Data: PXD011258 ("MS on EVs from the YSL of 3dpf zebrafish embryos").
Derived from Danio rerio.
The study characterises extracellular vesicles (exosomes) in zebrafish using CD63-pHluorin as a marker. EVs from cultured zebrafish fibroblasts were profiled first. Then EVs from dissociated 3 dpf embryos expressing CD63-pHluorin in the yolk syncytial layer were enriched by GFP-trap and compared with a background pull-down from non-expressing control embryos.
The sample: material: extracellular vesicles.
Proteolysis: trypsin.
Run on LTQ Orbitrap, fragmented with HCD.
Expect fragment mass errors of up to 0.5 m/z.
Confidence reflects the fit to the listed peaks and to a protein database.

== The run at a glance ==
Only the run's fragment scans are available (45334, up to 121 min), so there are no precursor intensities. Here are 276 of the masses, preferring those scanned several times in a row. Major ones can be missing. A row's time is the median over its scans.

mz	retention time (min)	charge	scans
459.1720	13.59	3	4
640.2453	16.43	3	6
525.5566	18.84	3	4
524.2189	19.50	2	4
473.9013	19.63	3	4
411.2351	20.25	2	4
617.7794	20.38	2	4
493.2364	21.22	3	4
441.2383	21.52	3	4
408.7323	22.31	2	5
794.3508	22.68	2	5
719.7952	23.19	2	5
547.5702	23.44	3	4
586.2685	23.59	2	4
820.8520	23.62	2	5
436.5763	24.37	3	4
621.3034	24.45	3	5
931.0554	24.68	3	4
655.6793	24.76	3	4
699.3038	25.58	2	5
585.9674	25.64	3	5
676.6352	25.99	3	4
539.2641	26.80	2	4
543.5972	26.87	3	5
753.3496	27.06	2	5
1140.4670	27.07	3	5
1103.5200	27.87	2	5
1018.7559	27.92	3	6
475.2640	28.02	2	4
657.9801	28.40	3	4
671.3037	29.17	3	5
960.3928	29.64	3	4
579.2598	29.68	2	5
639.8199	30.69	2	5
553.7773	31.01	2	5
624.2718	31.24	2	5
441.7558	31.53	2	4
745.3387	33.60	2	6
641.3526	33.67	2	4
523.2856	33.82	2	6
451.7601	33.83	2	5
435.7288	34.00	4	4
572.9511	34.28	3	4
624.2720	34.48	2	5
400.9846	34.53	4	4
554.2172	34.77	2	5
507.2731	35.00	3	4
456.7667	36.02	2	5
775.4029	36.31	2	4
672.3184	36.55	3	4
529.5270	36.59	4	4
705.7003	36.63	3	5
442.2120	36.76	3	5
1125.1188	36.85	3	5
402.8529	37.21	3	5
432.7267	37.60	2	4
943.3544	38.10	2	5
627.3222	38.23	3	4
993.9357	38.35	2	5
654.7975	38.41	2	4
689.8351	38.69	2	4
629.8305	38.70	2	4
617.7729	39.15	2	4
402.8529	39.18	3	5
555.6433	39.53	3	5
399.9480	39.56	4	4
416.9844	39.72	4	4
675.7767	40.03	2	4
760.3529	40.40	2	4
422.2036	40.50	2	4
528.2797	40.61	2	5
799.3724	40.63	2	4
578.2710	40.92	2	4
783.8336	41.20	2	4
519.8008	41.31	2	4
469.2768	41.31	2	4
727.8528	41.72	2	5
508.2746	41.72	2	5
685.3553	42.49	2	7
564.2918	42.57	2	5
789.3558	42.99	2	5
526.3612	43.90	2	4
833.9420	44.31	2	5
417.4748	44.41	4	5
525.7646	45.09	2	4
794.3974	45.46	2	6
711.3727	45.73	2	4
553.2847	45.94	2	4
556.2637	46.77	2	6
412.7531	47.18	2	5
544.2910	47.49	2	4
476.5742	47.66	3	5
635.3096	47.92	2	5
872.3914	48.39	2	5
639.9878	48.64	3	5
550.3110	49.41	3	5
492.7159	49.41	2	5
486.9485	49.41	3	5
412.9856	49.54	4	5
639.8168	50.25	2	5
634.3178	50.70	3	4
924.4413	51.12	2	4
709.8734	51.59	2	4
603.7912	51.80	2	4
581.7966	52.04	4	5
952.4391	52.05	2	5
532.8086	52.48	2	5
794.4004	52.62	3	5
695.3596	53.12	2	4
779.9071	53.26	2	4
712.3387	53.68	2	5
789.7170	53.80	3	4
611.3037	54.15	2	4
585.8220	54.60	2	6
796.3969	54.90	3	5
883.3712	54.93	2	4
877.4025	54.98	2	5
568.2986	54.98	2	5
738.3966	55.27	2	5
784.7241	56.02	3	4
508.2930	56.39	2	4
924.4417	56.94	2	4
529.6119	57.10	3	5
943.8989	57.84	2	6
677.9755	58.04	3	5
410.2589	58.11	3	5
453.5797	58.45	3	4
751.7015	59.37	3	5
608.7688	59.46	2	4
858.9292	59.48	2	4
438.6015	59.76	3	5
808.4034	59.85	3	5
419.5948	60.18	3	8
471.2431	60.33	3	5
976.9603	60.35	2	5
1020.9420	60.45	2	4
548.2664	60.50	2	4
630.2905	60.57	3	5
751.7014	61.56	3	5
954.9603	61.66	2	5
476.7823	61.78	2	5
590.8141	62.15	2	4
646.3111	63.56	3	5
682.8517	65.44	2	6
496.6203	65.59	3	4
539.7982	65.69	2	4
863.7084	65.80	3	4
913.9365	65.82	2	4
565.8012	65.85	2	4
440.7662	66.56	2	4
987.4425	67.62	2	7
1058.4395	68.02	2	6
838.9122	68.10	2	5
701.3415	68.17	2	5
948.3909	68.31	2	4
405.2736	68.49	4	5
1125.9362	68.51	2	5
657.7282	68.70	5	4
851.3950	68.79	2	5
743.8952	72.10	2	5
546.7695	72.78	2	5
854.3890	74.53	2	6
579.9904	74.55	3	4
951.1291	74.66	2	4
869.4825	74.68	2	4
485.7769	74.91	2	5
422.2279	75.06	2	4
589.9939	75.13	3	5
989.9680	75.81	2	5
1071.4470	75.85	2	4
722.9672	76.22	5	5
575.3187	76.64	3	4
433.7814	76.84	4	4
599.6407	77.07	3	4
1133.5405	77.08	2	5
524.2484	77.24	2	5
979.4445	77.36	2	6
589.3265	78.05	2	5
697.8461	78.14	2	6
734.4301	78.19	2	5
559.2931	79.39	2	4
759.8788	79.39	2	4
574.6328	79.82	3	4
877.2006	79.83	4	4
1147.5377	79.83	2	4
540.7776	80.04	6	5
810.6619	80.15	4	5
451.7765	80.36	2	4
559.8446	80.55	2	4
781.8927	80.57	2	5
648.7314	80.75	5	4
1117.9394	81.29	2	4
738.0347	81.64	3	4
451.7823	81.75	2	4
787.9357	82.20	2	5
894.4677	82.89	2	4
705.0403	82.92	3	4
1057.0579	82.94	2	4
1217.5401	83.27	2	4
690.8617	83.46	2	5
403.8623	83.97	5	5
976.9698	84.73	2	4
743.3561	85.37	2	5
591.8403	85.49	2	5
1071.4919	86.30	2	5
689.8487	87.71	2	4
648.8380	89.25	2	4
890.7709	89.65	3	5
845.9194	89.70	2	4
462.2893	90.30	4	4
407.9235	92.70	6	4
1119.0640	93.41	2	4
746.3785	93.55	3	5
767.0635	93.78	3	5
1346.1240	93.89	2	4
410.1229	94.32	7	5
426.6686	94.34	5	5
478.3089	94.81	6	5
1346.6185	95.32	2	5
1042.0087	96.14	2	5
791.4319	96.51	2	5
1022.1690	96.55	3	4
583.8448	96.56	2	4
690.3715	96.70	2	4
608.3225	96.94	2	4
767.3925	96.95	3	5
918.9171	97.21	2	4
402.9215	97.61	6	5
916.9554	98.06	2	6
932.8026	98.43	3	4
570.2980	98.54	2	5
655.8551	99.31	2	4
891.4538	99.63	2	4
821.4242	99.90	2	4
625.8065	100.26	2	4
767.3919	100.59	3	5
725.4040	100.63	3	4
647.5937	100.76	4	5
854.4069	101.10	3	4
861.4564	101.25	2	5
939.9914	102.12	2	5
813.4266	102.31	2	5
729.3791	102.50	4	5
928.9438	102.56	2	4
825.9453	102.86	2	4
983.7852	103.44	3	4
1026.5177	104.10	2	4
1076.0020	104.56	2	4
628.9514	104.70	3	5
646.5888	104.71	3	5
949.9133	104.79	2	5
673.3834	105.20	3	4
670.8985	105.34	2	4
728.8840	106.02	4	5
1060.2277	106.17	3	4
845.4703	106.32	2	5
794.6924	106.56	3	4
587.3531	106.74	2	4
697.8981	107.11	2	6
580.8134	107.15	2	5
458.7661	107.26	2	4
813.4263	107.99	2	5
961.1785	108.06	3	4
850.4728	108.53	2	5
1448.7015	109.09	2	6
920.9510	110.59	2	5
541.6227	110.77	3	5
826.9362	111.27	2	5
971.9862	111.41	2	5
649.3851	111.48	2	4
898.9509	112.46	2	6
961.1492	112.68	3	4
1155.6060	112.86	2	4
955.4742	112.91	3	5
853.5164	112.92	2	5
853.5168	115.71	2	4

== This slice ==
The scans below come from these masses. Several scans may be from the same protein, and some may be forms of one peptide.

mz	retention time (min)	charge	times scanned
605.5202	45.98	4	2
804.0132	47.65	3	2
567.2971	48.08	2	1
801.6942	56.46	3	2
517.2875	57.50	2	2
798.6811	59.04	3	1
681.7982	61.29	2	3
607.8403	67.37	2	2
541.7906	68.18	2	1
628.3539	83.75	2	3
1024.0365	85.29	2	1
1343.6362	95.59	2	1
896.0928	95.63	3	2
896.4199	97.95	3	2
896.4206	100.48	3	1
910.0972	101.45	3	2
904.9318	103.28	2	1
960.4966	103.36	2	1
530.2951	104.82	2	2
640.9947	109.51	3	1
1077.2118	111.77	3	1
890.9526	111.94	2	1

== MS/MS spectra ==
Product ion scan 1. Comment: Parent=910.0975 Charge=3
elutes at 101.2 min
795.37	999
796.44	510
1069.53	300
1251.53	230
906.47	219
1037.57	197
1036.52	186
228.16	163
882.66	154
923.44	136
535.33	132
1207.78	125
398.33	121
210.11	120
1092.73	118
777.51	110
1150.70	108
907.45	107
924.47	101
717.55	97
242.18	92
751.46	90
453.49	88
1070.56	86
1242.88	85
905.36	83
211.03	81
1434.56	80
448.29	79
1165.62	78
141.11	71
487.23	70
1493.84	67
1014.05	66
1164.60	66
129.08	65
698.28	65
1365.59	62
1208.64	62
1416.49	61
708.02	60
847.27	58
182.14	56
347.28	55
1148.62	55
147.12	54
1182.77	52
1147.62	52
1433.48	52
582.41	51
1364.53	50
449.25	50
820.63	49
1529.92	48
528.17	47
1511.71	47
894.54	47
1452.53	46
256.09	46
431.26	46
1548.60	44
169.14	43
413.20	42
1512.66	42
Proposed sequence: (ac)-ANSDDGTYVHDFSLQLQPYSTSLK (0.65)
Annotated peaks:
| m/z | ion |
|---|---|
| 129.08 | y1-18 |
| 147.12 | y1 |
| 210.11 | b2-18 |
| 228.16 | b2 |
| 242.18 | y2-18 |
| 347.28 | y3 |
| 398.33 | y7^2 |
| 431.26 | y4-17 |
| 448.29 | y4 |
| 528.17 | b5-17 |
| 535.33 | y5 |
| 698.28 | y6 |
| 717.55 | b13-18^2 or b13-17^2 |
| 795.37 | y7 |
| 796.44 | y7+i |
| 882.66 | y15^2 |
| 894.54 | b16-18^2 |
| 905.36 | y8-18 |
| 906.47 | y8-17 |
| 907.45 | y8-17+i |
| 923.44 | y8 |
| 924.47 | y8+i |
| 1036.52 | y9 |
| 1092.73 | y19^2 |
| 1147.62 | y10-17 |
| 1164.60 | y10 |
| 1207.78 | y21^2 |
| 1251.53 | y22^2 |
| 1364.53 | b12 |
| 1433.48 | b13-18 |
| 1493.84 | y13-18 |
| 1511.71 | y13 |
| 1512.66 | y13+i |

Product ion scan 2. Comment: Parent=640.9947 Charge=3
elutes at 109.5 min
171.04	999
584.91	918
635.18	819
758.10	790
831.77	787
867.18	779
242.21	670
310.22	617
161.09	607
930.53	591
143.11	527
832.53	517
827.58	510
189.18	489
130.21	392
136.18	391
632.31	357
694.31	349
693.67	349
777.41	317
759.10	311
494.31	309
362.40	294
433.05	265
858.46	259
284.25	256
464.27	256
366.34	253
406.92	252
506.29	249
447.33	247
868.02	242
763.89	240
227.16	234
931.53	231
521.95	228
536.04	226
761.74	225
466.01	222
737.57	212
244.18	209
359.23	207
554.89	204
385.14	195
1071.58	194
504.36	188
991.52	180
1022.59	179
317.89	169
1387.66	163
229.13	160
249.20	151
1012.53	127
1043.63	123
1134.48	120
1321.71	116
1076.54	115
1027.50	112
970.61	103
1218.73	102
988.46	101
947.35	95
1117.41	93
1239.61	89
Proposed sequence: STAFQDN(deam)LIHVAELAYK (0.60); STAFQ(deam)DNLIHVAELAYK (0.35)
The peaks do not settle the modification site.
Annotated peaks (top candidate):
| m/z | ion |
|---|---|
| 136.18 | imm. Y |
| 161.09 | a2 |
| 189.18 | b2 |
| 310.22 | y2 |
| 466.01 | y8^2 |
| 494.31 | y4 |
| 554.89 | y14^3 |
| 632.31 | b6-18 |
| 635.18 | precursor-18^3 |
| 693.67 | y12^2 |
| 694.31 | y6 |
| 758.10 | y13^2 |
| 831.77 | y14^2 |
| 867.18 | y15^2 |
| 930.53 | y8 |
| 931.53 | y8+i |
| 991.52 | b9 |
| 1043.63 | y9 |

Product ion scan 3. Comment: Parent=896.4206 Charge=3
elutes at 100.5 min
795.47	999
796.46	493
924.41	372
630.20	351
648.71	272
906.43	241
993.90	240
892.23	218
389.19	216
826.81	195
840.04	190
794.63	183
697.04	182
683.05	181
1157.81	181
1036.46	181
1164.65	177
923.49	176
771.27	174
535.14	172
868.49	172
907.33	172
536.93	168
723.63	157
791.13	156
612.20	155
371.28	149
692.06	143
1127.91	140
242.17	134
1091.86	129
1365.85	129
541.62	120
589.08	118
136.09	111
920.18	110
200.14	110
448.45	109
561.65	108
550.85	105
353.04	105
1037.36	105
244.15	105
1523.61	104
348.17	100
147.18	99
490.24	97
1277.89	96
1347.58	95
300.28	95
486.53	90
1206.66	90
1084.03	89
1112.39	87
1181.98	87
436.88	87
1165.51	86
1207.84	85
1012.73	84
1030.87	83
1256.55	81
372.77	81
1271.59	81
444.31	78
Proposed sequence: AN(deam)SDDGTYVHDFSLQLQPYSTSLK (0.95)
Annotated peaks:
| m/z | ion |
|---|---|
| 136.09 | imm. Y |
| 147.18 | y1 |
| 242.17 | y2-18 |
| 389.19 | b4 |
| 683.05 | y12^2 |
| 697.04 | b13-18^2 |
| 795.47 | y7 |
| 796.46 | y7+i |
| 906.43 | y8-17 or b9-18 |
| 923.49 | y8 |
| 924.41 | b9 |
| 1036.46 | y9 |
| 1037.36 | y9+i |
| 1164.65 | y10 |
| 1165.51 | y10+i |
| 1523.61 | b14 |

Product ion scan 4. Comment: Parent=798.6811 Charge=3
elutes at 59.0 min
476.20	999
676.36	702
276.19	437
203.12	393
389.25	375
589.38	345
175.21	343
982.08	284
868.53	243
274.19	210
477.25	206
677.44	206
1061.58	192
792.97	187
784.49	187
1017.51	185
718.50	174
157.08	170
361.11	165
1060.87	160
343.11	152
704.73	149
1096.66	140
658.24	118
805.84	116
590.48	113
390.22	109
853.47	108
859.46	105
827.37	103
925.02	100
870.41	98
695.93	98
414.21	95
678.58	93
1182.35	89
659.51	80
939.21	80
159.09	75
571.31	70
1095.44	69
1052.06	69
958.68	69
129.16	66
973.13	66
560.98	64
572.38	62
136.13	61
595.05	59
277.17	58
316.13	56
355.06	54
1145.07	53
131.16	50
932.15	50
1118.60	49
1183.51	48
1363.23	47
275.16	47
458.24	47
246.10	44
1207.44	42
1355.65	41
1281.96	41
Proposed sequence: SDASANLDEHTASHMC(triox)SLSLTR (0.90)
Annotated peaks:
| m/z | ion |
|---|---|
| 157.08 | y1-18 |
| 175.21 | y1 |
| 203.12 | b2 |
| 246.10 | a3 |
| 274.19 | b3 |
| 276.19 | y2 |
| 343.11 | b4-18 |
| 361.11 | b4 |
| 389.25 | y3 |
| 390.22 | y3+i |
| 414.21 | b5-18 or y7^2 |
| 458.24 | y4-18 |
| 476.20 | y4 |
| 477.25 | y4+i |
| 589.38 | y5 |
| 590.48 | y5+i |
| 676.36 | y6 |
| 677.44 | y6+i |
| 784.49 | b15^2 |
| 792.97 | precursor-18^3 |
| 827.37 | y7 |
| 859.46 | y15-18^2 |
| 868.53 | y15^2 |
| 925.02 | y16^2 |
| 973.13 | y17-18^2 |
| 982.08 | y17^2 |
| 1017.51 | y18^2 |
| 1052.06 | y19-18^2 |
| 1060.87 | y19^2 |
| 1095.44 | y9 |
| 1096.66 | y20^2 |
| 1145.07 | y21-18^2 |

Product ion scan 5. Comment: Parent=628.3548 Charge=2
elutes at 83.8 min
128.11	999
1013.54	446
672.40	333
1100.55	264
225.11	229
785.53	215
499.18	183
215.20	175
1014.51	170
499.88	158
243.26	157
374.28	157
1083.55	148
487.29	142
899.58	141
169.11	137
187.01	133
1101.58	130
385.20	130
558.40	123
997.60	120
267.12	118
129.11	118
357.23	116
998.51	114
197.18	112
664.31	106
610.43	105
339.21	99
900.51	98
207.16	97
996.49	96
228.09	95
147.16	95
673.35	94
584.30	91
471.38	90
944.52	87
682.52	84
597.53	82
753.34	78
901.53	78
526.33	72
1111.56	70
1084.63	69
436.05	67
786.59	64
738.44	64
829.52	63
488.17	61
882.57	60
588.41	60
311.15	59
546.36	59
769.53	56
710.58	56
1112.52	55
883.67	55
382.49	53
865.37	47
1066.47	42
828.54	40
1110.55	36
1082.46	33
Proposed sequence: (ac)-ISNNLNALNIK (0.85)
Annotated peaks:
| m/z | ion |
|---|---|
| 128.11 | a1 |
| 147.16 | y1 |
| 215.20 | a2 |
| 225.11 | b2-18 |
| 243.26 | b2 |
| 339.21 | b3-18 |
| 357.23 | b3 |
| 374.28 | y3 |
| 471.38 | b4 |
| 487.29 | y4 |
| 488.17 | y4+i |
| 558.40 | y5 |
| 584.30 | b5 |
| 672.40 | y6 |
| 673.35 | y6+i |
| 769.53 | b7 |
| 785.53 | y7 |
| 786.59 | y7+i |
| 899.58 | y8 |
| 900.51 | y8+i |
| 996.49 | b9 |
| 1013.54 | y9 |
| 1014.51 | y9+i |
| 1100.55 | y10 |
| 1101.58 | y10+i |

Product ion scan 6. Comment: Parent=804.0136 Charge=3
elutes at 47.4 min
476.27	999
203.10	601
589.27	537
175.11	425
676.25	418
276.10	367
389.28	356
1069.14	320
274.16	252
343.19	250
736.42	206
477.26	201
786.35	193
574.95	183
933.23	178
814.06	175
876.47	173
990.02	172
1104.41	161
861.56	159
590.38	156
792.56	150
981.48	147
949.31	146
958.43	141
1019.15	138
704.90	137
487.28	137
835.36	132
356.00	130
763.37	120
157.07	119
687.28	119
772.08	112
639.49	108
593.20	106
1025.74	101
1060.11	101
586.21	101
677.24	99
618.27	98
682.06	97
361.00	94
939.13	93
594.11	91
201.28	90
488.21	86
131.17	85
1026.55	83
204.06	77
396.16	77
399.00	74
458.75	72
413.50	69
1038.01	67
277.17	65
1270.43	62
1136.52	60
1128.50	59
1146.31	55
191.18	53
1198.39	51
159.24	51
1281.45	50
Against scan 4, the neutral mass is about 16.00 Da heavier. The peaks in common include scan 4's b3, b4, y1, y2, y3, y4, y5 and y6. Shifted by that mass, divided by the ion's charge: scan 4's b15^2 to 792.56, y15^2 to 876.47, y16^2 to 933.23, y17^2 to 990.02, y18^2 to 1025.74.
Proposed sequence: SDASANLDEHTASHM(ox)C(triox)SLSLTR (0.85)
Annotated peaks:
| m/z | ion |
|---|---|
| 157.07 | y1-18 |
| 175.11 | y1 |
| 203.10 | b2 |
| 274.16 | b3 |
| 276.10 | y2 |
| 343.19 | b4-18 |
| 361.00 | b4 |
| 389.28 | y3 |
| 476.27 | y4 |
| 477.26 | y4+i |
| 589.27 | y5 |
| 590.38 | y5+i |
| 676.25 | y6 |
| 677.24 | y6+i |
| 792.56 | b15^2 |
| 876.47 | y15^2 |
| 933.23 | y16^2 |
| 990.02 | y17^2 |
| 1025.74 | y18^2 |
| 1069.14 | y19^2 |
| 1104.41 | y20^2 |
| 1198.39 | y10 |
| 1281.45 | b13-18 |

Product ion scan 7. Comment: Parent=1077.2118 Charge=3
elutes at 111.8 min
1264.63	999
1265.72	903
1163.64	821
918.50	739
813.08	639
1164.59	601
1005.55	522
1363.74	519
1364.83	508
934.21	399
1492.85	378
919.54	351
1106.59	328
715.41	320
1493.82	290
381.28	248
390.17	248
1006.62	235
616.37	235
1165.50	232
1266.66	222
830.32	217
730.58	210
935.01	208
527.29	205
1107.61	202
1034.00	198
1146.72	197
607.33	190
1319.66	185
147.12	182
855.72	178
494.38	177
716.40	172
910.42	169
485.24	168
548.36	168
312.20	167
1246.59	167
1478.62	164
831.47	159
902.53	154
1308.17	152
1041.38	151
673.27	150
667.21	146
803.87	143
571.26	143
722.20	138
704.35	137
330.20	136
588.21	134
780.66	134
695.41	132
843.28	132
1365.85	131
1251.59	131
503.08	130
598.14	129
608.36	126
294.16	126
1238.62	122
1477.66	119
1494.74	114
Proposed sequence: ASAGSELVDKPTYSAM(ox)IEVTGTSPVDLLSFK (0.99)
Annotated peaks:
| m/z | ion |
|---|---|
| 147.12 | y1 |
| 294.16 | y2 |
| 381.28 | y3 |
| 485.24 | b6-18 |
| 494.38 | y4 |
| 503.08 | b6 or y9^2 |
| 607.33 | y5 |
| 616.37 | b7 |
| 715.41 | b8 |
| 716.40 | b8+i |
| 730.58 | b15-18^2 |
| 803.87 | b16-18^2 or y15^2 |
| 813.08 | b16^2 |
| 830.32 | b9 |
| 918.50 | y8 |
| 919.54 | y8+i |
| 934.21 | b18^2 |
| 1005.55 | y9 |
| 1006.62 | y9+i |
| 1034.00 | b20^2 |
| 1106.59 | y10 |
| 1107.61 | y10+i |
| 1163.64 | y11 |
| 1164.59 | y11+i |
| 1264.63 | y12 |
| 1265.72 | y12+i |
| 1308.17 | y24^2 |
| 1319.66 | b13 |
| 1363.74 | y13 |
| 1364.83 | y13+i |
| 1477.66 | b15 |
| 1492.85 | y14 |
| 1493.82 | y14+i |

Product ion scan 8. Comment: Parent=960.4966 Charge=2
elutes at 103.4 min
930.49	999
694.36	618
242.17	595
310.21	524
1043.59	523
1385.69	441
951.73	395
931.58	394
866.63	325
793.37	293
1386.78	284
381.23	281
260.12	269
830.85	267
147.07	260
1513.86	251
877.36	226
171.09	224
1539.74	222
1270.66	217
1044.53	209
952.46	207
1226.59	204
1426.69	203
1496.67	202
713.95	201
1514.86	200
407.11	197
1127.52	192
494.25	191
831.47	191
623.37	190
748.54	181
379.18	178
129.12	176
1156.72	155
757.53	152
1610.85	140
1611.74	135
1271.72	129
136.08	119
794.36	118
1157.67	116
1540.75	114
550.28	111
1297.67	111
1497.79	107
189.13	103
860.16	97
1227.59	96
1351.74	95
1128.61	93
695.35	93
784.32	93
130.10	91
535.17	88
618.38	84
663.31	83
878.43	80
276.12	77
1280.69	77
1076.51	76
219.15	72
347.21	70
Proposed sequence: STAFQDNLIHVAELAYK (0.99)
Annotated peaks:
| m/z | ion |
|---|---|
| 129.12 | y1-18 |
| 136.08 | imm. Y |
| 147.07 | y1 |
| 171.09 | b2-18 |
| 189.13 | b2 |
| 242.17 | b3-18 |
| 260.12 | b3 |
| 310.21 | y2 |
| 379.18 | a4 |
| 381.23 | y3 |
| 407.11 | b4 |
| 494.25 | y4 |
| 535.17 | b5 |
| 623.37 | y5 |
| 694.36 | y6 |
| 695.35 | y6+i |
| 713.95 | b13^2 |
| 748.54 | y13-18^2 |
| 757.53 | y13^2 |
| 793.37 | y7 |
| 794.36 | y7+i |
| 830.85 | y14^2 |
| 866.63 | y15^2 |
| 877.36 | b8 |
| 878.43 | b8+i |
| 930.49 | y8 |
| 931.58 | y8+i |
| 951.73 | precursor-18^2 |
| 1043.59 | y9 |
| 1044.53 | y9+i |
| 1127.52 | b10 |
| 1128.61 | b10+i |
| 1156.72 | y10 |
| 1157.67 | y10+i |
| 1226.59 | b11 |
| 1227.59 | b11+i |
| 1270.66 | y11 |
| 1271.72 | y11+i |
| 1280.69 | b12-17 |
| 1297.67 | b12 |
| 1385.69 | y12 |
| 1386.78 | y12+i |
| 1426.69 | b13 |
| 1513.86 | y13 |
| 1514.86 | y13+i |
| 1539.74 | b14 |
| 1540.75 | b14+i |
| 1610.85 | b15 |
| 1611.74 | b15+i |

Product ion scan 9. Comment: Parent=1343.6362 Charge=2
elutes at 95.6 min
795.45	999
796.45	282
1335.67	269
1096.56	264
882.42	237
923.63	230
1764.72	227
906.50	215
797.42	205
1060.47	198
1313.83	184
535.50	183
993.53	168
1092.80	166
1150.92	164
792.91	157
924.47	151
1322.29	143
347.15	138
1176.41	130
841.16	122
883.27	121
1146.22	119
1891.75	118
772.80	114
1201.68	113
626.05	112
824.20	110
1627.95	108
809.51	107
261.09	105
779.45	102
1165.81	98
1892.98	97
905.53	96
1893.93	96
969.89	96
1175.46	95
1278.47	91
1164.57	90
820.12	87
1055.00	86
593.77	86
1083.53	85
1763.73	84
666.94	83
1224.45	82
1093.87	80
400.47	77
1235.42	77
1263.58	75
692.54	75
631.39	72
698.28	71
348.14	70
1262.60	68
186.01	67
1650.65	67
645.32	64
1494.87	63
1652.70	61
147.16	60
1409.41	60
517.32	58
Against scan 3, this peptide measures about 0.98 Da lighter. Recurring here: that scan's y1, y7 and y10.
Proposed sequence: ANSDDGTYVHDFSLQLQPYSTSLK (0.99)
Annotated peaks:
| m/z | ion |
|---|---|
| 147.16 | y1 |
| 186.01 | b2 |
| 347.15 | y3 |
| 517.32 | y5-18 |
| 535.50 | y5 |
| 698.28 | y6 |
| 795.45 | y7 |
| 796.45 | y7+i |
| 824.20 | b8 |
| 882.42 | y15^2 or b16^2 |
| 905.53 | b9-18 or y8-18 |
| 906.50 | b9-17 or y8-17 |
| 923.63 | y8 or b9 |
| 1060.47 | b10 |
| 1092.80 | y19^2 |
| 1164.57 | y10 |
| 1175.46 | b11 |
| 1409.41 | b13 |
| 1494.87 | y13-17 |
| 1650.65 | b15 |
| 1763.73 | b16 or y15 |
| 1891.75 | b17 |

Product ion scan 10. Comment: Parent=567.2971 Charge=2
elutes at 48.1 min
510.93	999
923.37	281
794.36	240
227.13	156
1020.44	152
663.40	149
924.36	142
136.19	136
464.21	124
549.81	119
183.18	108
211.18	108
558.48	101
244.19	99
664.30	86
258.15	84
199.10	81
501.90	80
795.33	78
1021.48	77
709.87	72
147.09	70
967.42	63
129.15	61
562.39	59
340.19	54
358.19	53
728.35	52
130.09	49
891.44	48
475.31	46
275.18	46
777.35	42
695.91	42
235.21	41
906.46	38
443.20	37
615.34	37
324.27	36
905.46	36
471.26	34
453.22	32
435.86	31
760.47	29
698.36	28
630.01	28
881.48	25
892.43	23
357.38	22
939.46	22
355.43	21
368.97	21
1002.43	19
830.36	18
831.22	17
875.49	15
Proposed sequence: LPEMTSSIQK (0.99)
Annotated peaks:
| m/z | ion |
|---|---|
| 129.15 | y1-18 |
| 147.09 | y1 |
| 183.18 | a2 |
| 211.18 | b2 |
| 258.15 | y2-17 |
| 275.18 | y2 |
| 340.19 | b3 |
| 443.20 | a4 |
| 453.22 | b4-18 |
| 471.26 | b4 |
| 475.31 | y4 |
| 510.93 | y9^2 |
| 558.48 | precursor-18^2 |
| 562.39 | y5 |
| 663.40 | y6 |
| 664.30 | y6+i |
| 728.35 | b7-18 |
| 777.35 | y7-17 |
| 794.36 | y7 |
| 795.33 | y7+i |
| 905.46 | y8-18 |
| 906.46 | y8-17 |
| 923.37 | y8 |
| 924.36 | y8+i |
| 1002.43 | y9-18 |
| 1020.44 | y9 |
| 1021.48 | y9+i |

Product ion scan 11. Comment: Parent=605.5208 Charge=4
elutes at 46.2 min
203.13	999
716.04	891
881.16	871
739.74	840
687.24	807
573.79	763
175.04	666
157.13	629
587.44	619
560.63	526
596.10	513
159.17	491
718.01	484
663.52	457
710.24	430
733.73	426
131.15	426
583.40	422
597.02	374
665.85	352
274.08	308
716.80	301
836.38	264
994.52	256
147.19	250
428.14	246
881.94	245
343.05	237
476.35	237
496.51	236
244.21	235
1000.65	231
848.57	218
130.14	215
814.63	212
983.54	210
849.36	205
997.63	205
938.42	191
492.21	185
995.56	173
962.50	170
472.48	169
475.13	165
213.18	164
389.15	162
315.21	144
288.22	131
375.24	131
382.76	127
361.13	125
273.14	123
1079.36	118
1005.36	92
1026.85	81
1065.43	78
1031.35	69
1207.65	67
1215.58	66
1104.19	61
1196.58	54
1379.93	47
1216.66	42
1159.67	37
Compared with scan 6, this peptide measures about 9.04 Da heavier. Recurring here: scan 6's b2, b3, b4, y3 and y4. Moved by the same mass, divided by the ion's charge: that scan's y10 to 1207.65, y15^2 to 881.16, y17^2 to 994.52.
Proposed sequence: SDASANLDEHTASHM(ox)C(cam)SLSLTR (0.99)
Annotated peaks:
| m/z | ion |
|---|---|
| 157.13 | y1-18 |
| 175.04 | y1 or a2 |
| 203.13 | b2 |
| 274.08 | b3 |
| 343.05 | b4-18 |
| 361.13 | b4 |
| 389.15 | y3 |
| 476.35 | y4 |
| 492.21 | y8^2 |
| 663.52 | y17^3 |
| 687.24 | y18^3 |
| 716.04 | y19^3 |
| 739.74 | y20^3 |
| 836.38 | y7 |
| 881.16 | y15^2 |
| 983.54 | y8 |
| 994.52 | y17^2 |
| 1207.65 | y10 |

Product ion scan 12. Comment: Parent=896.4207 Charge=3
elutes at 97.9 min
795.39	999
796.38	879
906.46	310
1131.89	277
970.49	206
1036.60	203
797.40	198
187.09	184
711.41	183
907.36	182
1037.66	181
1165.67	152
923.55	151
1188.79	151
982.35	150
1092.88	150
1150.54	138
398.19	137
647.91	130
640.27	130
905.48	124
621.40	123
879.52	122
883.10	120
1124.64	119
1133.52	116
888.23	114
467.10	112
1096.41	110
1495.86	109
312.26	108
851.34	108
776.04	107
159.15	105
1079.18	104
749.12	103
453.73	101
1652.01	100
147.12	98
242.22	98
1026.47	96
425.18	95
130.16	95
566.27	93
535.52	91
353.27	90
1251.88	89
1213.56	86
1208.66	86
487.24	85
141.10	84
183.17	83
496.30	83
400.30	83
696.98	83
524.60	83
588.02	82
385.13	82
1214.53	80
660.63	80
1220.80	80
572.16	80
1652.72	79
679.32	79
Same precursor as scan 3, but 3 min earlier. A modification may sit on another residue here, which would move the fragments between the two sites. Shared peaks include that scan's y1, y7, y8 and y9.
Proposed sequence: ANSDDGTYVHDFSLQ(deam)LQPYSTSLK (0.95)
Annotated peaks:
| m/z | ion |
|---|---|
| 130.16 | y1-17 |
| 147.12 | y1 |
| 242.22 | y2-18 |
| 795.39 | y7 |
| 883.10 | y15^2 or b16^2 |
| 905.48 | y8-18 or b9-18 |
| 906.46 | b9-17 or y8-17 |
| 923.55 | y8 |
| 1036.60 | y9 |
| 1150.54 | y20^2 |
| 1165.67 | y10 |
| 1251.88 | y22^2 |
| 1495.86 | y13-17 |

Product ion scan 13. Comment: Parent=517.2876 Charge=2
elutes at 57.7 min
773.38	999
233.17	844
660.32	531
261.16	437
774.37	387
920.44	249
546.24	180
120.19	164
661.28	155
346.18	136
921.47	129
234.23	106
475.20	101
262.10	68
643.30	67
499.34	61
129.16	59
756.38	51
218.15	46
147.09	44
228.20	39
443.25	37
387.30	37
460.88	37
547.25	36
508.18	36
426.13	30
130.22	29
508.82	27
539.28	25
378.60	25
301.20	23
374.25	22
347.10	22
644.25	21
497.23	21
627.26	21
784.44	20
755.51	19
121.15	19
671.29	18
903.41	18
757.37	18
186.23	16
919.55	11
Proposed sequence: LFLNAEGAAK (0.99)
Annotated peaks:
| m/z | ion |
|---|---|
| 120.19 | imm. F |
| 129.16 | y1-18 |
| 147.09 | y1 |
| 218.15 | y2 |
| 233.17 | a2 |
| 261.16 | b2 |
| 346.18 | y4 or a3 |
| 374.25 | b3 |
| 387.30 | y8^2 |
| 460.88 | y9^2 |
| 475.20 | y5 |
| 508.18 | precursor-18^2 |
| 546.24 | y6 |
| 547.25 | y6+i |
| 643.30 | y7-17 |
| 644.25 | y7-17+i |
| 660.32 | y7 |
| 661.28 | y7+i |
| 671.29 | b6-17 |
| 756.38 | y8-17 |
| 757.37 | y8-17+i |
| 773.38 | y8 |
| 774.37 | y8+i |
| 903.41 | y9-17 |
| 920.44 | y9 |
| 921.47 | y9+i |

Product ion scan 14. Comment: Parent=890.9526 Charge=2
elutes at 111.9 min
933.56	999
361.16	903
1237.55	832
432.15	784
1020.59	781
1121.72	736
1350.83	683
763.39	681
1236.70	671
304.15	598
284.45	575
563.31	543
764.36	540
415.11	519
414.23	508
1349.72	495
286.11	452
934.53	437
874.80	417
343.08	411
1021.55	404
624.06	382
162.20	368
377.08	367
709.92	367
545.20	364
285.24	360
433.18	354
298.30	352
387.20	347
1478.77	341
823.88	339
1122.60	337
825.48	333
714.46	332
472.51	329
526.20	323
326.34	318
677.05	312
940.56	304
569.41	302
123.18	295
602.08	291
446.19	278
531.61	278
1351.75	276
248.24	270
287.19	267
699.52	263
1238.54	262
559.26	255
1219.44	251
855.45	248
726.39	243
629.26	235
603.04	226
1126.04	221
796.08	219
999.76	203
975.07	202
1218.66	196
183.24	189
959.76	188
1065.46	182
Proposed sequence: (ac)-FNGALDTSGLSLSVETK (0.65)
Annotated peaks:
| m/z | ion |
|---|---|
| 162.20 | a1 |
| 248.24 | y2 |
| 286.11 | b2-18 |
| 304.15 | b2 |
| 343.08 | b3-18 |
| 361.16 | b3 |
| 377.08 | y3 |
| 414.23 | b4-18 |
| 432.15 | b4 |
| 545.20 | b5 |
| 563.31 | y5 |
| 763.39 | y7 |
| 933.56 | y9 |
| 934.53 | y9+i |
| 1020.59 | y10 |
| 1021.55 | y10+i |
| 1121.72 | y11 |
| 1122.60 | y11+i |
| 1218.66 | b12 or y12-18 |
| 1236.70 | y12 |
| 1349.72 | y13 |

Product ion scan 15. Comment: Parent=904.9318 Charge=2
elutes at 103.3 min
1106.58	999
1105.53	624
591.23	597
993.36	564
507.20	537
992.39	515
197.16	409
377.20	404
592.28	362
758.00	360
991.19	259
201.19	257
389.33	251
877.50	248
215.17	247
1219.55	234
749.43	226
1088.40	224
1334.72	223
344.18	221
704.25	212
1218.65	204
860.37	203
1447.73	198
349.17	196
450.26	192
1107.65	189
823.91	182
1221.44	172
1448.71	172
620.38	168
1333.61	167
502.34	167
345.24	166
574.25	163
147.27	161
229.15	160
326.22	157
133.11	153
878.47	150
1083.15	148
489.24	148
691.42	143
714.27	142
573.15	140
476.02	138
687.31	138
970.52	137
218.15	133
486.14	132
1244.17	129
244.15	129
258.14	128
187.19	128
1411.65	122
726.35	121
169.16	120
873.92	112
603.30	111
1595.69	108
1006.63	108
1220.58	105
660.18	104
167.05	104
Proposed sequence: (ac)-ATFNDILDQEIGTSDK (0.70)
Annotated peaks:
| m/z | ion |
|---|---|
| 187.19 | a2 |
| 197.16 | b2-18 |
| 215.17 | b2 |
| 244.15 | y2-18 |
| 344.18 | b3-18 |
| 349.17 | y3 |
| 450.26 | y4 |
| 489.24 | y5-18 |
| 507.20 | y5 |
| 573.15 | b5-18 |
| 574.25 | b5-17 |
| 591.23 | b5 |
| 603.30 | y6-17 |
| 620.38 | y6 |
| 687.31 | b6-17 |
| 704.25 | b6 |
| 749.43 | y7 |
| 860.37 | y8-17 |
| 877.50 | y8 |
| 878.47 | y8+i |
| 992.39 | y9 |
| 1105.53 | y10 |
| 1218.65 | y11 |
| 1333.61 | y12 |
| 1447.73 | y13 |
| 1448.71 | y13+i |

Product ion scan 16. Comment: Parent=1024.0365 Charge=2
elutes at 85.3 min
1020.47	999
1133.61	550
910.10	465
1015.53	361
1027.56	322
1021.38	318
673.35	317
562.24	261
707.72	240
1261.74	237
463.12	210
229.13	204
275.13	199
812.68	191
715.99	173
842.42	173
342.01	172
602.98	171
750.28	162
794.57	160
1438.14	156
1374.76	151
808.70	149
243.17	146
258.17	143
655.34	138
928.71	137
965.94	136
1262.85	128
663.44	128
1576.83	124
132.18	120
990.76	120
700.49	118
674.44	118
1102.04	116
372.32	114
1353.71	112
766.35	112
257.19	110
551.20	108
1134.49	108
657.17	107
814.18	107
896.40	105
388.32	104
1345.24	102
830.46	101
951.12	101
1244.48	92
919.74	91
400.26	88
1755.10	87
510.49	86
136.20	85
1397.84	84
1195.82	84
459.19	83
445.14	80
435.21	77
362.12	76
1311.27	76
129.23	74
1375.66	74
Relative to scan 10, this peptide measures about 913.48 Da heavier. Shared peaks include that scan's y2, y5, y6, y7 and y9.
Proposed sequence: VELESDIKLPEMTSSIQK (0.99)
Annotated peaks:
| m/z | ion |
|---|---|
| 129.23 | y1-18 |
| 229.13 | b2 |
| 257.19 | y2-18 |
| 258.17 | y2-17 |
| 275.13 | y2 |
| 388.32 | y3 |
| 562.24 | y5 |
| 655.34 | b6-18 |
| 663.44 | y6 |
| 673.35 | b6 |
| 674.44 | b6+i |
| 794.57 | y7 |
| 830.46 | b15^2 |
| 896.40 | b8-18 |
| 910.10 | y16^2 |
| 951.12 | b17^2 |
| 1020.47 | y9 |
| 1021.38 | y9+i |
| 1027.56 | b9 |
| 1133.61 | y10 |
| 1134.49 | y10+i |
| 1261.74 | y11 |
| 1262.85 | y11+i |
| 1374.76 | y12 |
| 1375.66 | y12+i |
| 1576.83 | y14 |

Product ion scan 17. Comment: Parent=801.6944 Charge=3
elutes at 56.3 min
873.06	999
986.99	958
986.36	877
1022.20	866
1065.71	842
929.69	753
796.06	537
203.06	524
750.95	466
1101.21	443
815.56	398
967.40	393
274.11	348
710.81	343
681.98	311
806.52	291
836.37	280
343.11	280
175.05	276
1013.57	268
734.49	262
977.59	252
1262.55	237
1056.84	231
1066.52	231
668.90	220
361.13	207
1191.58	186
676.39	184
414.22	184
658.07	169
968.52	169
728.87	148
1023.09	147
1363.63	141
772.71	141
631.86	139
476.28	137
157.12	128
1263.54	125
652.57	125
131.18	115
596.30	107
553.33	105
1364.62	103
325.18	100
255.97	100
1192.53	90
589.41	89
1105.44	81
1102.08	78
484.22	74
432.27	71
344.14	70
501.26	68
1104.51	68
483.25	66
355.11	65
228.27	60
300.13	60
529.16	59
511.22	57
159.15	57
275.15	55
Compared with scan 4, this peptide measures about 9.04 Da heavier. The peaks in common include that scan's b2, b3, b4, y1, y4, y5 and y6. Moved by the same mass, divided by the ion's charge: scan 4's y7 to 836.37, y9 to 1104.51, y15^2 to 873.06, y16^2 to 929.69, y17^2 to 986.36.
Proposed sequence: SDASANLDEHTASHMC(cam)SLSLTR (0.99)
Annotated peaks:
| m/z | ion |
|---|---|
| 157.12 | y1-18 |
| 175.05 | y1 |
| 203.06 | b2 |
| 255.97 | b3-18 |
| 274.11 | b3 |
| 343.11 | b4-18 |
| 361.13 | b4 |
| 432.27 | b5 |
| 476.28 | y4 |
| 484.22 | y8^2 |
| 529.16 | b6-17 |
| 589.41 | y5 |
| 596.30 | y10^2 |
| 631.86 | y11^2 |
| 658.07 | y17^3 |
| 676.39 | y6 |
| 681.98 | y18^3 or y12^2 |
| 710.81 | y19^3 |
| 734.49 | y20^3 |
| 750.95 | y13^2 |
| 772.71 | y21^3 |
| 806.52 | y14-18^2 |
| 815.56 | y14^2 |
| 836.37 | y7 |
| 873.06 | y15^2 |
| 929.69 | y16^2 |
| 967.40 | y8 |
| 968.52 | y8+i |
| 977.59 | y17-18^2 |
| 986.36 | y17^2 |
| 1022.20 | y18^2 |
| 1065.71 | y19^2 |
| 1101.21 | y20^2 |
| 1104.51 | y9 |
| 1191.58 | y10 |
| 1192.53 | y10+i |
| 1262.55 | y11 |
| 1263.54 | y11+i |
| 1363.63 | y12 |
| 1364.62 | y12+i |

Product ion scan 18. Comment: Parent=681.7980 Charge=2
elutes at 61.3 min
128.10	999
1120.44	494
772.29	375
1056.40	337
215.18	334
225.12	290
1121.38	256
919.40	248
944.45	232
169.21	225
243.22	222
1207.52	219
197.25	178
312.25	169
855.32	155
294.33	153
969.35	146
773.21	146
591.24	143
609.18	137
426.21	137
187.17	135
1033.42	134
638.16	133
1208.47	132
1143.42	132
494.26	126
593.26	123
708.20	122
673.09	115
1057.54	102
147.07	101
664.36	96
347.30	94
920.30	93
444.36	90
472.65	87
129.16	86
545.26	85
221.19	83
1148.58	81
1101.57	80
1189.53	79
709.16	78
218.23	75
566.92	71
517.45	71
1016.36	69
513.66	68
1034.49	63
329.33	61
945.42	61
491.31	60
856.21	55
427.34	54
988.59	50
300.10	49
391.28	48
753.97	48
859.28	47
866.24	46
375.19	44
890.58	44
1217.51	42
Proposed sequence: (ac)-LSSNFYDM(ox)EAK (0.85)
Annotated peaks:
| m/z | ion |
|---|---|
| 128.10 | a1 |
| 147.07 | y1 |
| 215.18 | a2 |
| 218.23 | y2 |
| 225.12 | b2-18 |
| 243.22 | b2 |
| 312.25 | b3-18 |
| 347.30 | y3 |
| 426.21 | b4-18 |
| 427.34 | b4-18+i |
| 494.26 | y4 |
| 517.45 | y8^2 |
| 591.24 | b5 |
| 609.18 | y5 |
| 673.09 | precursor-18^2 |
| 772.29 | y6 |
| 773.21 | y6+i |
| 919.40 | y7 |
| 920.30 | y7+i |
| 1033.42 | y8 |
| 1034.49 | y8+i |
| 1120.44 | y9 |
| 1121.38 | y9+i |
| 1189.53 | y10-18 |
| 1207.52 | y10 |
| 1208.47 | y10+i |

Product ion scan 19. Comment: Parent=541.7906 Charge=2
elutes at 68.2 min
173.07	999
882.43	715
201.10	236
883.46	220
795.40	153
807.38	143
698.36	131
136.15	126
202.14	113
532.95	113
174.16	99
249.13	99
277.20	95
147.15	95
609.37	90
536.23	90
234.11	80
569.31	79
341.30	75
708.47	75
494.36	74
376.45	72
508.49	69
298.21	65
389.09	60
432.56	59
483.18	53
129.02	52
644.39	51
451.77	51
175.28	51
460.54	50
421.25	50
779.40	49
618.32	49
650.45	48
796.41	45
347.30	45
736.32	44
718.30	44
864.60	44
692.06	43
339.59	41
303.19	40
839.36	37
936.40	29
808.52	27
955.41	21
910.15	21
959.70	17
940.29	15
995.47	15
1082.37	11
Proposed sequence: SLSSVDFISK (0.99)
Annotated peaks:
| m/z | ion |
|---|---|
| 129.02 | y1-18 |
| 147.15 | y1 |
| 173.07 | a2 |
| 201.10 | b2 |
| 234.11 | y2 |
| 347.30 | y3 |
| 494.36 | y4 |
| 532.95 | precursor-18^2 |
| 609.37 | y5 |
| 708.47 | y6 |
| 718.30 | b7-18 |
| 736.32 | b7 |
| 795.40 | y7 |
| 796.41 | y7+i |
| 864.60 | y8-18 |
| 882.43 | y8 |
| 883.46 | y8+i |
| 936.40 | b9 |
| 995.47 | y9 |

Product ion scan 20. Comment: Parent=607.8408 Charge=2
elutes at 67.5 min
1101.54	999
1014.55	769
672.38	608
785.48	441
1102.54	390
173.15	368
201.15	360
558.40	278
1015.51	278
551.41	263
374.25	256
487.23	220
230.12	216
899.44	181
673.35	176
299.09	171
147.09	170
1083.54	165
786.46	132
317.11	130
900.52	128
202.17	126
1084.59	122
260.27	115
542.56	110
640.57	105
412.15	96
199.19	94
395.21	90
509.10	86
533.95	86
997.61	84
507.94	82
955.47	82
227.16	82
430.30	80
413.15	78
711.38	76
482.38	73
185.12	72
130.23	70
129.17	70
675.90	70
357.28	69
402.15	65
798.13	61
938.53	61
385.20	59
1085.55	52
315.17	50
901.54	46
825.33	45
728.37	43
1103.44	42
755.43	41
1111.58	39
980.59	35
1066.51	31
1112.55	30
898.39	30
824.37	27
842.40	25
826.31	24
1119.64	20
Relative to scan 5, this peptide measures about 41.03 Da lighter. The peaks in common include scan 5's y1, y3, y4, y5, y6 and y7. Moved by the same mass: scan 5's b4 to 430.30, b7 to 728.37, b9 to 955.47.
Proposed sequence: ISNN(deam)LNALNIK (0.85); ISN(deam)NLNALNIK (0.10)
The peaks do not settle the modification site.
Annotated peaks (top candidate):
| m/z | ion |
|---|---|
| 129.17 | y1-18 |
| 130.23 | y1-17 |
| 147.09 | y1 |
| 173.15 | a2 |
| 201.15 | b2 |
| 260.27 | y2 |
| 315.17 | b3 |
| 357.28 | y3-17 |
| 374.25 | y3 |
| 402.15 | a4 |
| 412.15 | b4-18 |
| 430.30 | b4 |
| 487.23 | y4 |
| 507.94 | y9^2 |
| 551.41 | y10^2 |
| 558.40 | y5 |
| 672.38 | y6 |
| 673.35 | y6+i |
| 711.38 | b7-17 |
| 728.37 | b7 |
| 785.48 | y7 |
| 786.46 | y7+i |
| 824.37 | b8-17 |
| 900.52 | y8 |
| 901.54 | y8+i |
| 938.53 | b9-17 |
| 955.47 | b9 |
| 997.61 | y9-17 |
| 1014.55 | y9 |
| 1015.51 | y9+i |
| 1083.54 | y10-18 |
| 1101.54 | y10 |
| 1102.54 | y10+i |

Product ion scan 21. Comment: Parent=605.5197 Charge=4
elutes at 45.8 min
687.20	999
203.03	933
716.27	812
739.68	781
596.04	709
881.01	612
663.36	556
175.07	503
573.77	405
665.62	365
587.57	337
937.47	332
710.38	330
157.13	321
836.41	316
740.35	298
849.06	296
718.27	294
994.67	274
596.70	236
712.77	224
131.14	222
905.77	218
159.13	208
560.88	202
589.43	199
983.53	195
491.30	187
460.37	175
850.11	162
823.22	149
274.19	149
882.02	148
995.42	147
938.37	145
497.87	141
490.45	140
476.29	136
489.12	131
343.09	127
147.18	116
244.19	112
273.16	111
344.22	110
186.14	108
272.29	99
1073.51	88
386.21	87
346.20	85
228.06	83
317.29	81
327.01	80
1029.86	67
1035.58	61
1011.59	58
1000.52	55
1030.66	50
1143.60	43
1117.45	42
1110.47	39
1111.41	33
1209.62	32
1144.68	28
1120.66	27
Same precursor as scan 11 and at about the same time. The peaks in common include that scan's y7, y8, y15^2, y17^2, y17^3, y18^3, y19^3 and y20^3.
Proposed sequence: SDASANLDEHTASHM(ox)C(cam)SLSLTR (0.99)
Annotated peaks:
| m/z | ion |
|---|---|
| 157.13 | y1-18 |
| 175.07 | y1 |
| 203.03 | b2 |
| 274.19 | b3 |
| 343.09 | b4-18 |
| 476.29 | y4 |
| 560.88 | y9^2 |
| 587.57 | y15^3 |
| 589.43 | y5 |
| 663.36 | y17^3 |
| 687.20 | y18^3 |
| 716.27 | y19^3 |
| 739.68 | y20^3 |
| 823.22 | y14^2 |
| 836.41 | y7 |
| 881.01 | y15^2 |
| 937.47 | y16^2 |
| 983.53 | y8 |
| 994.67 | y17^2 |
| 1029.86 | y18^2 |
| 1073.51 | y19^2 |
| 1120.66 | y9 |

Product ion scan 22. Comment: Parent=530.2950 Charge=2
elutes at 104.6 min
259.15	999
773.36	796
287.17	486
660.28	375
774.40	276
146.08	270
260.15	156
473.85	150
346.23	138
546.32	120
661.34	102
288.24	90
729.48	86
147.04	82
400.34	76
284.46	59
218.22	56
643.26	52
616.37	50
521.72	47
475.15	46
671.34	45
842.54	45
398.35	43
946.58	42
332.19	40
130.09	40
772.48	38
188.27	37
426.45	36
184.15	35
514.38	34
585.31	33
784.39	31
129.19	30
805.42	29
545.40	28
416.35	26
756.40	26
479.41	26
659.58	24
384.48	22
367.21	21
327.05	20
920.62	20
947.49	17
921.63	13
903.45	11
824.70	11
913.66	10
Against scan 13, the neutral mass is about 26.01 Da heavier. The peaks in common include scan 13's y2, y5, y6, y7 and y8. Moved by the same mass: that scan's b2 to 287.17, b3 to 400.34.
Proposed sequence: (+26)-LFLNAEGAAK (0.60)
Annotated peaks:
| m/z | ion |
|---|---|
| 129.19 | y1-18 |
| 130.09 | y1-17 |
| 218.22 | y2 |
| 259.15 | a2 |
| 287.17 | b2 |
| 346.23 | y4 |
| 400.34 | b3 |
| 475.15 | y5 |
| 514.38 | b4 |
| 546.32 | y6 |
| 585.31 | b5 |
| 643.26 | y7-17 |
| 660.28 | y7 |
| 661.34 | y7+i |
| 756.40 | y8-17 |
| 773.36 | y8 |
| 774.40 | y8+i |
| 842.54 | b8 |
| 903.45 | y9-17 |

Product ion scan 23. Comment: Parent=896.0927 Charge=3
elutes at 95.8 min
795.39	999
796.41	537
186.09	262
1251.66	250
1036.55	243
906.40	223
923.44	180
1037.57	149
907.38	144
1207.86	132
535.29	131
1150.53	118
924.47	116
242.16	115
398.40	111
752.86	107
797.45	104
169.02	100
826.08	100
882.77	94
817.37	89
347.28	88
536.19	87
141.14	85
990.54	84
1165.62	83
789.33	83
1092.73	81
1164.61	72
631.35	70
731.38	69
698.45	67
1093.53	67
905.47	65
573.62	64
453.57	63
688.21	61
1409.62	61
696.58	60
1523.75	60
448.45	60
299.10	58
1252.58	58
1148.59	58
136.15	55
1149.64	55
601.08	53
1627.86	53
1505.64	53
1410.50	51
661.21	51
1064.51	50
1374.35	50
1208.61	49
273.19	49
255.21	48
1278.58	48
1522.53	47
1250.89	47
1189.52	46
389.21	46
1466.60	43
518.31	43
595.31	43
The same neutral mass as scan 9, in a different charge state and at about the same time. Shared peaks include that scan's b2, b13, y3, y5, y6, y7, y10 and y19^2.
Proposed sequence: ANSDDGTYVHDFSLQLQPYSTSLK (0.99)
Annotated peaks:
| m/z | ion |
|---|---|
| 136.15 | imm. Y |
| 169.02 | b2-17 |
| 186.09 | b2 |
| 242.16 | y2-18 |
| 273.19 | b3 |
| 347.28 | y3 |
| 398.40 | y7^2 |
| 518.31 | y5-17 |
| 535.29 | y5 |
| 661.21 | b7 |
| 698.45 | y6 |
| 752.86 | b14-18^2 |
| 795.39 | y7 |
| 796.41 | y7+i |
| 826.08 | b15^2 |
| 882.77 | y15^2 or b16^2 |
| 906.40 | y8-17 or b9-17 |
| 923.44 | y8 |
| 924.47 | y8+i |
| 1036.55 | y9 |
| 1037.57 | y9+i |
| 1064.51 | y18^2 |
| 1092.73 | y19^2 |
| 1150.53 | y20^2 |
| 1164.61 | y10 |
| 1207.86 | y21^2 |
| 1409.62 | b13 |
| 1410.50 | b13+i |
| 1505.64 | b14-17 |
| 1522.53 | b14 |

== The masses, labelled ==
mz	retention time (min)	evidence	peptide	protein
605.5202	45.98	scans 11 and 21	SDASANLDEHTASHM(ox)C(cam)SLSLTR	apobb.1
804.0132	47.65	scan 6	SDASANLDEHTASHM(ox)C(triox)SLSLTR	apobb.1
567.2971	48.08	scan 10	LPEMTSSIQK	apobb.1
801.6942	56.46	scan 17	SDASANLDEHTASHMC(cam)SLSLTR	apobb.1
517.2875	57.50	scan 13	LFLNAEGAAK	apobb.1
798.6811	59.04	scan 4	SDASANLDEHTASHMC(triox)SLSLTR	apobb.1
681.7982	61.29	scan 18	(ac)-LSSNFYDM(ox)EAK	apobb.1
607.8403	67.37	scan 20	ISNN(deam)LNALNIK (site uncertain)	apobb.1
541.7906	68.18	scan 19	SLSSVDFISK	apobb.1
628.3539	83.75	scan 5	(ac)-ISNNLNALNIK	apobb.1
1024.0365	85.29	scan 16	VELESDIKLPEMTSSIQK	apobb.1
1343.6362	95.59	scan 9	ANSDDGTYVHDFSLQLQPYSTSLK	apobb.1
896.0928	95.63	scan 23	ANSDDGTYVHDFSLQLQPYSTSLK	apobb.1
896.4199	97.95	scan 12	ANSDDGTYVHDFSLQ(deam)LQPYSTSLK	apobb.1
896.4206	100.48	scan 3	AN(deam)SDDGTYVHDFSLQLQPYSTSLK	apobb.1
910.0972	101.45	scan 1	(ac)-ANSDDGTYVHDFSLQLQPYSTSLK (uncertain)	apobb.1, if the peptide is right
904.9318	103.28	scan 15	(ac)-ATFNDILDQEIGTSDK (uncertain)	apobb.1, if the peptide is right
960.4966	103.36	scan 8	STAFQDNLIHVAELAYK	apobb.1
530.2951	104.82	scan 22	(+26)-LFLNAEGAAK (uncertain)	apobb.1, if the peptide is right
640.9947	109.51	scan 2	STAFQDN(deam)LIHVAELAYK (site uncertain)	apobb.1
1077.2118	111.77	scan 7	ASAGSELVDKPTYSAM(ox)IEVTGTSPVDLLSFK	apobb.1
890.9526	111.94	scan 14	(ac)-FNGALDTSGLSLSVETK (uncertain)	apobb.1, if the peptide is right

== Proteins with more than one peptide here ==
- Scans 2, 3, 4, 5, 6, 7, 8, 9, 10, 11, 12, 13, 16, 17, 18, 19, 20, 21 and 23: 10 peptides of Apolipoprotein Bb, tandem duplicate 1 isoform X1 (apobb.1, A0A8M2B7H0). These scans cover residues 1110-1127, 1219-1228, 1304-1345, 1490-1506, 1571-1592 and 1649-1693 of its 3739 residues. Scans 1, 14, 15 and 22 may belong here too.